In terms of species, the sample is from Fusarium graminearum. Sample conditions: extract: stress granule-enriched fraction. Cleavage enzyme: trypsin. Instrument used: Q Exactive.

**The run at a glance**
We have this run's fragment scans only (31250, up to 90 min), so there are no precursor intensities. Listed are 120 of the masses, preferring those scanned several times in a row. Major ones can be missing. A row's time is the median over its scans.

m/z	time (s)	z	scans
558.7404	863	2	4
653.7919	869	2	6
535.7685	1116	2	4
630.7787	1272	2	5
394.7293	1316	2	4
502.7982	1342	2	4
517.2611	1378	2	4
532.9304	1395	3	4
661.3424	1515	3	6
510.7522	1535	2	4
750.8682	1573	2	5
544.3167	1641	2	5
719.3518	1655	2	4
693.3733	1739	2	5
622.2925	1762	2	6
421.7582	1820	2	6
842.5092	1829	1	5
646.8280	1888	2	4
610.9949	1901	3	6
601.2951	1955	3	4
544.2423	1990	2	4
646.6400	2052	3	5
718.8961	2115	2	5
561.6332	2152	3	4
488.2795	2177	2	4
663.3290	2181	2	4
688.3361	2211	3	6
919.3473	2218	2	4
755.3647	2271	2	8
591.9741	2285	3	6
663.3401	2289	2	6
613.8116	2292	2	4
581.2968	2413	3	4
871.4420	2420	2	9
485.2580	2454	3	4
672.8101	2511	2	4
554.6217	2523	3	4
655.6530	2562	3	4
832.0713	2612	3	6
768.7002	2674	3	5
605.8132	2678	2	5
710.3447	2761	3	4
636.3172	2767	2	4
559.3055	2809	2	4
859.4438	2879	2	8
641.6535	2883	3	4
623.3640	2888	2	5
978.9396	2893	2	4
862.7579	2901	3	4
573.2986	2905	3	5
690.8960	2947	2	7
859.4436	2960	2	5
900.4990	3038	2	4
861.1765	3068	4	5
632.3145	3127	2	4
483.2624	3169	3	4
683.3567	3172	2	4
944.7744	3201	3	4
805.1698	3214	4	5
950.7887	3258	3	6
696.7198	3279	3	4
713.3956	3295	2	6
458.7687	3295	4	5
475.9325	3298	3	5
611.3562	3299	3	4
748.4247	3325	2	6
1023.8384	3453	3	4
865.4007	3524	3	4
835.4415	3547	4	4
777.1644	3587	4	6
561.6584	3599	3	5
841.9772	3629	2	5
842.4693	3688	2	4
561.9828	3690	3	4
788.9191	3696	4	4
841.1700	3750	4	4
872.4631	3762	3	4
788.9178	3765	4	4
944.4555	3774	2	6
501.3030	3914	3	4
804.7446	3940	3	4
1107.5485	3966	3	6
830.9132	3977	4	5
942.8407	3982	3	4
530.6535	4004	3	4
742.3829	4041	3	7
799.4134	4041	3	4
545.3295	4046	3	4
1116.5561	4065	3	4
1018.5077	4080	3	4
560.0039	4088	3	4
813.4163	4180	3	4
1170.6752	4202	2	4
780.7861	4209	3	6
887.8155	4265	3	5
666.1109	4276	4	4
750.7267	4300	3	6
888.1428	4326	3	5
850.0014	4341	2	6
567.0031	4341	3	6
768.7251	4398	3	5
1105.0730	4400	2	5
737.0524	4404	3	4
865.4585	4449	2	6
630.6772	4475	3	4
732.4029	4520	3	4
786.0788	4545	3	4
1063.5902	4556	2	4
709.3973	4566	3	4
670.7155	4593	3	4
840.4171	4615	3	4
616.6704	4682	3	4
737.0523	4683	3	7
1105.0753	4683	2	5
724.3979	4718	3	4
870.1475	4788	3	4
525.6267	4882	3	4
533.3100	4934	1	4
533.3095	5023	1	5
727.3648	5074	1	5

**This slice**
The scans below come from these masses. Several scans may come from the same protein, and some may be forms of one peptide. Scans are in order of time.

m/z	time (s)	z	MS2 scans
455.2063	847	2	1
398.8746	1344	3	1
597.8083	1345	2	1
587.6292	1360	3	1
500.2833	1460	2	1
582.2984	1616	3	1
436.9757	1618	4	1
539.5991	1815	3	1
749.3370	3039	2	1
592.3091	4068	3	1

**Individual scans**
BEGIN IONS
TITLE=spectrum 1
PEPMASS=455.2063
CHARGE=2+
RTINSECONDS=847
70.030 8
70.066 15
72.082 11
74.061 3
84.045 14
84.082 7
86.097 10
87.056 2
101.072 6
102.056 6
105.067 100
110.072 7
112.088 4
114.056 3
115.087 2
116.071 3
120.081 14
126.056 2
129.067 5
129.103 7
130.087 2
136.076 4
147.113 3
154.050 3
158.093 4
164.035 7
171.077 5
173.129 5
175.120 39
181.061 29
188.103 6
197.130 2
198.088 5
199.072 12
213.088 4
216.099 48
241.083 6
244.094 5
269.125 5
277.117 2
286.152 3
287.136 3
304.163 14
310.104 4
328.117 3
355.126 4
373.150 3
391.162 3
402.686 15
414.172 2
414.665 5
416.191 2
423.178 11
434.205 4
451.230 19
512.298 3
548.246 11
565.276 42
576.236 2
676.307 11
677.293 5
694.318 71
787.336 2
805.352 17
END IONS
Ions assigned:
mz,ion
175.120,y1 +R
304.163,y2 +E
451.230,y3 +F
565.276,y4 +N
694.318,y5 +E
216.099,b2 +SQ
158.093,y1-NH3
286.152,y2-H2O
287.136,y2-NH3
434.205,y3-NH3
548.246,y4-NH3
676.307,y5-H2O
677.293,y5-NH3
805.352,y6-NH3
402.686,y6-H2O++
198.088,b2-H2O
199.072,b2-NH3
328.117,b3-NH3
188.103,a2
244.094,internal-EN
277.117,internal-FE
373.150,internal-ENF-H2O
391.162,internal-ENF
84.045,E-H2O immonium
87.056,N immonium
101.072,Q immonium
102.056,E immonium
112.088,R-NH3 immonium
120.081,F immonium
Possible identities:
* SQENFER (99%)

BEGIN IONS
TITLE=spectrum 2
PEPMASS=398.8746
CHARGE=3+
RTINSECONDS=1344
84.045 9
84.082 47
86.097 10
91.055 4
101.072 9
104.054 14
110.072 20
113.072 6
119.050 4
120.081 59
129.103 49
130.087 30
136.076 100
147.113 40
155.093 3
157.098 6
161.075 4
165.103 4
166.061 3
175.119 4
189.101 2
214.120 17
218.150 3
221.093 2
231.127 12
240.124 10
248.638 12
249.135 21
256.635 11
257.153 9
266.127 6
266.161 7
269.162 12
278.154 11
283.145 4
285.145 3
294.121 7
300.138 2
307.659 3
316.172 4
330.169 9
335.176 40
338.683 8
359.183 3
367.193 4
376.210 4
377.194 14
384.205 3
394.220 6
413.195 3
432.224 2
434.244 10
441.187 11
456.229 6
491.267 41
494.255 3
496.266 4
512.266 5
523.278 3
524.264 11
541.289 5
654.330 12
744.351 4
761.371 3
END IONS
Ions assigned:
mz,ion
147.113,y1 +K
278.154,y2 +M
335.176,y3 +G
434.244,y4 +V
491.267,y5 +G
654.330,y6 +Y
266.161,b2 +KH
394.220,b3 +Q
541.289,b4 +F
761.371,b6 +YG
129.103,y1-H2O
130.087,y1-NH3
249.135,b2-NH3
376.210,b3-H2O
377.194,b3-NH3
189.101,b3-NH3++
523.278,b4-H2O
524.264,b4-NH3
744.351,b6-NH3
157.098,internal-GV
214.120,internal-GVG
221.093,internal-YG
266.127,internal-HQ
413.195,internal-HQF
84.045,Q-NH3 immonium
84.082,K-NH3 immonium
101.072,Q immonium
104.054,M immonium
110.072,H immonium
120.081,F immonium
136.076,Y immonium
Possible identities:
* KHQFYGVGMK (99%)

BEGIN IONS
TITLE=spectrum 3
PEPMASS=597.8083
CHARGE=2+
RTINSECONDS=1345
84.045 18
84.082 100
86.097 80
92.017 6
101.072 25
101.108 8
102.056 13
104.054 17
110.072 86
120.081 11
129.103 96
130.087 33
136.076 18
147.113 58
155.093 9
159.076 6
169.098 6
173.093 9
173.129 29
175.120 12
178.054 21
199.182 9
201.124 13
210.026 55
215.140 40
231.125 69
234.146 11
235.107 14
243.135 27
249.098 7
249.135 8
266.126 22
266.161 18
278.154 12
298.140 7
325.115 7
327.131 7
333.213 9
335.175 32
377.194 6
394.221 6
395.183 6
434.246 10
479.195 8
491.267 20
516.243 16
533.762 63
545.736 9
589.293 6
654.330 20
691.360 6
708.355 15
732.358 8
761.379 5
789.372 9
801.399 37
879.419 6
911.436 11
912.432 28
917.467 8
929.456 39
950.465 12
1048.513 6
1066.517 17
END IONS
Same neutral mass as scan 2, in a different charge state and at about the same time. The peaks in common include scan 2's b3, b6, y1, y2, y3, y4, y5 and y6.
Ions assigned:
mz,ion
147.113,y1 +K
278.154,y2 +M
335.175,y3 +G
434.246,y4 +V
491.267,y5 +G
654.330,y6 +Y
801.399,y7 +F
929.456,y8 +Q
1066.517,y9 +H
533.762,y9++
266.161,b2 +KH
394.221,b3 +Q
761.379,b6 +FYG
917.467,b8 +VG
1048.513,b9 +M
129.103,y1-H2O
130.087,y1-NH3
912.432,y8-NH3
249.135,b2-NH3
377.194,b3-NH3
516.243,b9-NH3++
101.108,a1
589.293,precursor-NH3++
266.126,internal-HQ
84.045,Q-NH3 immonium
84.082,K-NH3 immonium
101.072,Q immonium
104.054,M immonium
110.072,H immonium
120.081,F immonium
136.076,Y immonium
Possible identities:
* KHQFYGVGMK (99%)

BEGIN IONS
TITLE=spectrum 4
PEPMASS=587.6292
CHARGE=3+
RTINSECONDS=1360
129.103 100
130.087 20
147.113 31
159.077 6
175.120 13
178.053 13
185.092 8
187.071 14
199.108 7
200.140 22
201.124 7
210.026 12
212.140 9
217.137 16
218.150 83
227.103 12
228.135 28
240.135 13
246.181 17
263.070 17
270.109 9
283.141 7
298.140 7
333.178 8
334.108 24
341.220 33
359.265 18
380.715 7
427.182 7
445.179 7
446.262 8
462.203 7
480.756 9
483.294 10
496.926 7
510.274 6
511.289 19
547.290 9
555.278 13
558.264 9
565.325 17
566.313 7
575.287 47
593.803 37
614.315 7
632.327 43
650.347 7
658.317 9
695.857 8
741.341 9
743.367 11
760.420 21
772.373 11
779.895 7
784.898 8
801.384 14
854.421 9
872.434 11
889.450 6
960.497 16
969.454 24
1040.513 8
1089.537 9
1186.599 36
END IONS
Ions assigned:
mz,ion
147.113,y1 +K
218.150,y2 +A
333.178,y3 +D
446.262,y4 +I
632.327,y6 +GE
760.420,y7 +K
380.715,y7++
889.450,y8 +E
960.497,y9 +A
480.756,y9++
1089.537,y10 +E
650.347,y12++ +LP
743.367,y14++ +DA
462.203,b4
575.287,b5 +L
801.384,b7 +PE
872.434,b8 +A
1186.599,b11 +EKG
593.803,b11++
658.317,b12++ +E
772.373,b14++ +ID
129.103,y1-H2O
130.087,y1-NH3
200.140,y2-H2O
201.124,y2-NH3
614.315,y6-H2O
212.140,b2-CH4SO
445.179,b4-NH3
511.289,b5-CH4SO
558.264,b5-NH3
854.421,b8-H2O
547.290,a5
159.077,internal-DA-CO
187.071,internal-DA
199.108,internal-PE-CO
227.103,internal-PE
263.070,internal-M[+15.9949]D
298.140,internal-PEA
334.108,internal-M[+15.9949]DA
427.182,internal-PEAE
555.278,internal-PEAEK
Possible identities:
* KM[+15.9949]DALPEAEKGEIDAK (99%)

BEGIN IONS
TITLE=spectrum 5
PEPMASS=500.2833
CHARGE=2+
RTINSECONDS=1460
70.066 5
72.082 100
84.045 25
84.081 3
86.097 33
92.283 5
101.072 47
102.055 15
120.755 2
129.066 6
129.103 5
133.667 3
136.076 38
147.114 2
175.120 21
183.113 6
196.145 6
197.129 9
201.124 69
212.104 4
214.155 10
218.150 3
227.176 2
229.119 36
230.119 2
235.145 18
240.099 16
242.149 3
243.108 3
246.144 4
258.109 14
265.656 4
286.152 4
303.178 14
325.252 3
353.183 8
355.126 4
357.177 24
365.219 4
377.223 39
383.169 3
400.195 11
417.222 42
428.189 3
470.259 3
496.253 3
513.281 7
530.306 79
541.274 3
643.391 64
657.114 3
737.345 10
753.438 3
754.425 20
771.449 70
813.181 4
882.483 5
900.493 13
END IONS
Ions assigned:
mz,ion
175.120,y1 +R
303.178,y2 +Q
417.222,y3 +N
530.306,y4 +L
265.656,y4++
643.391,y5 +I
771.449,y6 +Q
900.493,y7 +E
229.119,b2 +VE
357.177,b3 +Q
470.259,b4 +I
286.152,y2-NH3
400.195,y3-NH3
513.281,y4-NH3
754.425,y6-NH3
882.483,y7-H2O
201.124,a2
214.155,internal-QI-CO
227.176,internal-IL
240.099,internal-EQ-H2O
242.149,internal-QI
243.108,internal-NQ
258.109,internal-EQ
72.082,V immonium
84.045,E-H2O immonium
86.097,L/I immonium
101.072,Q immonium
102.055,E immonium
Possible identities:
* VEQILNQR (99%)

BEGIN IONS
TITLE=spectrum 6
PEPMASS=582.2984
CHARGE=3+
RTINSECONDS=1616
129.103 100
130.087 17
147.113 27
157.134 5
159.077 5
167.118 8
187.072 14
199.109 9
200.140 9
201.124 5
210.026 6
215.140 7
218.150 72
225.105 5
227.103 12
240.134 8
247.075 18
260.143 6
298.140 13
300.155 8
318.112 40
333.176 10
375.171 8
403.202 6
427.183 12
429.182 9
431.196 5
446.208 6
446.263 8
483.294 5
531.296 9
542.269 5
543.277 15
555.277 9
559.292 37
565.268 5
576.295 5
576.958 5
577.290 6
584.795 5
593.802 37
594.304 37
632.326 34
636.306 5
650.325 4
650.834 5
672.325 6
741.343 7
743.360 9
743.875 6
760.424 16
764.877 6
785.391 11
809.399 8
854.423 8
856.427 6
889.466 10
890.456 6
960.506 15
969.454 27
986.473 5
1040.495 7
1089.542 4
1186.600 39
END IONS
Against scan 4, the neutral mass is about 15.99 Da lighter. The peaks in common include scan 4's y2, y3, y4, y6, y7, y8, y9 and y10. Shifted by that mass, divided by the ion's charge: that scan's b4 to 446.208, b5 to 559.292, b7 to 785.391, b8 to 856.427, b12++ to 650.325.
Ions assigned:
mz,ion
147.113,y1 +K
218.150,y2 +A
333.176,y3 +D
446.263,y4 +I
632.326,y6 +GE
760.424,y7 +K
889.466,y8 +E
960.506,y9 +A
1089.542,y10 +E
1186.600,y11 +P
593.802,y11++
260.143,b2 +KM
375.171,b3 +D
446.208,b4 +A
559.292,b5 +L
785.391,b7 +PE
856.427,b8 +A
650.325,b12++
129.103,y1-H2O
130.087,y1-NH3
200.140,y2-H2O
201.124,y2-NH3
584.795,y11-H2O++
429.182,b4-NH3
542.269,b5-NH3
577.290,b11-NH3++
531.296,a5
576.295,precursor-H2O+++
159.077,internal-DA-CO
187.072,internal-DA
199.109,internal-PE-CO
227.103,internal-PE
247.075,internal-MD
298.140,internal-PEA
300.155,internal-DAL
318.112,internal-MDA
427.183,internal-PEAE
431.196,internal-MDAL
555.277,internal-PEAEK
594.304,y11++ isotope
Possible identities:
* KMDALPEAEKGEIDAK (99%)

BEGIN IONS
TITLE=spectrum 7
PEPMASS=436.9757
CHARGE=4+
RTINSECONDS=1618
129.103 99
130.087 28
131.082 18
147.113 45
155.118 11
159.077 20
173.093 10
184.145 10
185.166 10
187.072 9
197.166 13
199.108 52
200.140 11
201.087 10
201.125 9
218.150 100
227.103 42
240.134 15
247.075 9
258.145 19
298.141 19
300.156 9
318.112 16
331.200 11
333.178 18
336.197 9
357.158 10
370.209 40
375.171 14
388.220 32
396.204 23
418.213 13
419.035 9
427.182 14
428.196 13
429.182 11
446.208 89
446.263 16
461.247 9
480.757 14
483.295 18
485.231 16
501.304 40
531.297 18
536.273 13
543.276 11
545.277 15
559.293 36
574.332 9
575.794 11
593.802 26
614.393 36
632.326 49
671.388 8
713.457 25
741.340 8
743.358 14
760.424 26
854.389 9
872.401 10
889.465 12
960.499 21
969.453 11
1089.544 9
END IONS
The same neutral mass as scan 6, in a different charge state and at about the same time. The peaks in common include scan 6's y3, y4, y6, y7, y8, y9, y10 and y11++.
Ions assigned:
mz,ion
147.113,y1 +K
218.150,y2 +A
333.178,y3 +D
446.263,y4 +I
632.326,y6 +GE
760.424,y7 +K
889.465,y8 +E
960.499,y9 +A
480.757,y9++
1089.544,y10 +E
545.277,y10++
593.802,y11++ +P
396.204,y11+++
375.171,b3 +KMD
446.208,b4 +A
559.293,b5 +L
129.103,y1-H2O
130.087,y1-NH3
200.140,y2-H2O
201.125,y2-NH3
536.273,y10-H2O++
357.158,b3-H2O
428.196,b4-H2O
429.182,b4-NH3
418.213,a4
531.297,a5
159.077,internal-DA-CO
173.093,internal-EA-CO
187.072,internal-DA
199.108,internal-PE-CO
201.087,internal-EA
227.103,internal-PE
240.134,internal-EK-H2O
247.075,internal-MD
258.145,internal-EK
298.141,internal-PEA
300.156,internal-DAL
318.112,internal-MDA
427.182,internal-PEAE
Possible identities:
* KMDALPEAEKGEIDAK (99%)

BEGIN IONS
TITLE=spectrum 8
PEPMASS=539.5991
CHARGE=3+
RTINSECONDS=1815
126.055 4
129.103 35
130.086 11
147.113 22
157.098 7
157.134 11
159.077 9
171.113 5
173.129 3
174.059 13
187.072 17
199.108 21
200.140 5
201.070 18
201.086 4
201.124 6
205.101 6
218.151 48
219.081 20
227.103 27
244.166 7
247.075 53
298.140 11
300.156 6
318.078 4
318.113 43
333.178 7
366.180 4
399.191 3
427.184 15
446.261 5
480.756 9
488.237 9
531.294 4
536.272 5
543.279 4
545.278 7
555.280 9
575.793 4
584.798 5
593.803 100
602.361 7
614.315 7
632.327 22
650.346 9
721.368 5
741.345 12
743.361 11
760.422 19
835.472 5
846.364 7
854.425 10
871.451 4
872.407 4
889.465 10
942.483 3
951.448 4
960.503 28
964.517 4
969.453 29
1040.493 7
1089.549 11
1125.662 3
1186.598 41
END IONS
Against scan 6, this peptide measures about 128.10 Da lighter. The peaks in common include that scan's y4, y6, y7, y8, y9, y10, y11 and y11++. Moved by the same mass: scan 6's b3 to 247.075 (b2 here), b4 to 318.113 (b3 here).
Ions assigned:
mz,ion
147.113,y1 +K
218.151,y2 +A
333.178,y3 +D
446.261,y4 +I
632.327,y6 +GE
760.422,y7 +K
889.465,y8 +E
960.503,y9 +A
480.756,y9++
1089.549,y10 +E
545.278,y10++
1186.598,y11 +P
593.803,y11++
650.346,y12++ +L
247.075,b2 +MD
318.113,b3 +A
129.103,y1-H2O
130.086,y1-NH3
200.140,y2-H2O
201.124,y2-NH3
614.315,y6-H2O
871.451,y8-H2O
942.483,y9-H2O
536.272,y10-H2O++
584.798,y11-H2O++
219.081,a2
159.077,internal-DA-CO
187.072,internal-DA
199.108,internal-PE-CO
201.086,internal-EA
227.103,internal-PE
298.140,internal-PEA
300.156,internal-DAL
427.184,internal-PEAE
555.280,internal-PEAEK
Possible identities:
* MDALPEAEKGEIDAK (99%)

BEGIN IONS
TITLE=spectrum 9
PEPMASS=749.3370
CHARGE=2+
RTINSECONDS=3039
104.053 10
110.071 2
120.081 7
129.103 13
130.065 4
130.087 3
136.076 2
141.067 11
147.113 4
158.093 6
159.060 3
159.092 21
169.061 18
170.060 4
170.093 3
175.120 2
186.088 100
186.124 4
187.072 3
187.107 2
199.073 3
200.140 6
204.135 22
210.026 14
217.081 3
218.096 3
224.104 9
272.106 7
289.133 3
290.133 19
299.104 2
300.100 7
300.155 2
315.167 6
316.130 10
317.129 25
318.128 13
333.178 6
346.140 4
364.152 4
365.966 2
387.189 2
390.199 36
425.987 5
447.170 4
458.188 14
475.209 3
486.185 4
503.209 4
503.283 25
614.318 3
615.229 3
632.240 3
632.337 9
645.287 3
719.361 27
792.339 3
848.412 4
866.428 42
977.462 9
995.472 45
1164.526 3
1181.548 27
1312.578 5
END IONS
Ions assigned:
mz,ion
147.113,y1 +K
204.135,y2 +G
333.178,y3 +E
390.199,y4 +G
503.283,y5 +L
719.361,y7 +SE
866.428,y8 +F
995.472,y9 +E
1181.548,y10 +W
186.088,b2 +AN
317.129,b3 +M
503.209,b4 +W
129.103,y1-H2O
130.087,y1-NH3
186.124,y2-H2O
187.107,y2-NH3
315.167,y3-H2O
614.318,y6-H2O
848.412,y8-H2O
977.462,y9-H2O
1164.526,y10-NH3
169.061,b2-NH3
300.100,b3-NH3
486.185,b4-NH3
615.229,b5-NH3
158.093,a2
289.133,a3
187.072,internal-GE
199.073,internal-SE-H2O
217.081,internal-SE
290.133,internal-MW-CO
300.155,internal-ELG
316.130,internal-WE
318.128,internal-MW
346.140,internal-EFS-H2O
364.152,internal-EFS
387.189,internal-SELG
447.170,internal-MWE
104.053,M immonium
120.081,F immonium
159.092,W immonium
Possible identities:
* ANMWEFSELGEGK (99%)

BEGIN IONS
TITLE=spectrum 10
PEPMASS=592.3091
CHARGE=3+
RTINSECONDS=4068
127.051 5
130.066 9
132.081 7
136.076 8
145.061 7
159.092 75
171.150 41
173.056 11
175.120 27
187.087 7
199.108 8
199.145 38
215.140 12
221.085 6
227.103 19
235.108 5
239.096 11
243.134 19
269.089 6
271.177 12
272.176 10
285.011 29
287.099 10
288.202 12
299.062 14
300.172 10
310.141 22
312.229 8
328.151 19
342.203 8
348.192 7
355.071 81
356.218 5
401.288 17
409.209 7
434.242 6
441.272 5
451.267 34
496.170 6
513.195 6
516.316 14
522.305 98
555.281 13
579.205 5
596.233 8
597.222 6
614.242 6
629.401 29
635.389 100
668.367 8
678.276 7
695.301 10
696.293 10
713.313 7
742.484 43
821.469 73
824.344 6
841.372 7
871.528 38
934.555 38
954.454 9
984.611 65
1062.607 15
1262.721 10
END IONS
Ions assigned:
mz,ion
175.120,y1 +R
288.202,y2 +L
451.267,y3 +Y
522.305,y4 +A
635.389,y5 +L
821.469,y6 +W
934.555,y7 +L
1062.607,y8 +Q
1262.721,y10 +TV
173.056,b2 +DG
287.099,b3 +N
513.195,b5 +PE
614.242,b6 +T
713.313,b7 +V
841.372,b8 +Q
954.454,b9 +L
271.177,y2-NH3
434.242,y3-NH3
269.089,b3-H2O
496.170,b5-NH3
596.233,b6-H2O
597.222,b6-NH3
695.301,b7-H2O
696.293,b7-NH3
824.344,b8-NH3
145.061,a2
199.108,internal-PE-CO
227.103,internal-PE
235.108,internal-AY
272.176,internal-LW-CO
300.172,internal-LW
310.141,internal-PET-H2O
328.151,internal-PET
348.192,internal-LAY
555.281,internal-PETVQ
668.367,internal-PETVQL
136.076,Y immonium
159.092,W immonium
Possible identities:
* DGNPETVQLWLAYLR (99%)

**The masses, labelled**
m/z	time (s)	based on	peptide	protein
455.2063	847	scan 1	SQENFER	RSM10
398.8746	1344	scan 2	KHQFYGVGMK	RSM10
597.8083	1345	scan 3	KHQFYGVGMK	RSM10
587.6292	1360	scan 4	KM[+15.9949]DALPEAEKGEIDAK	RSM10
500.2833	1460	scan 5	VEQILNQR	RSM10
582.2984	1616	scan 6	KMDALPEAEKGEIDAK	RSM10
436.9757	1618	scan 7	KMDALPEAEKGEIDAK	RSM10
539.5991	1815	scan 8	MDALPEAEKGEIDAK	RSM10
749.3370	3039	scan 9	ANMWEFSELGEGK	RSM10
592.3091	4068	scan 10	DGNPETVQLWLAYLR	RSM10

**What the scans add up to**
- Scans 1, 2, 3, 4, 5, 6, 7, 8, 9 and 10: 7 peptides of Small ribosomal subunit protein uS10m (RSM10, Q4IJK2, Gibberella zeae). These scans cover residues 127-133, 144-197 and 213-220 of its 236 residues.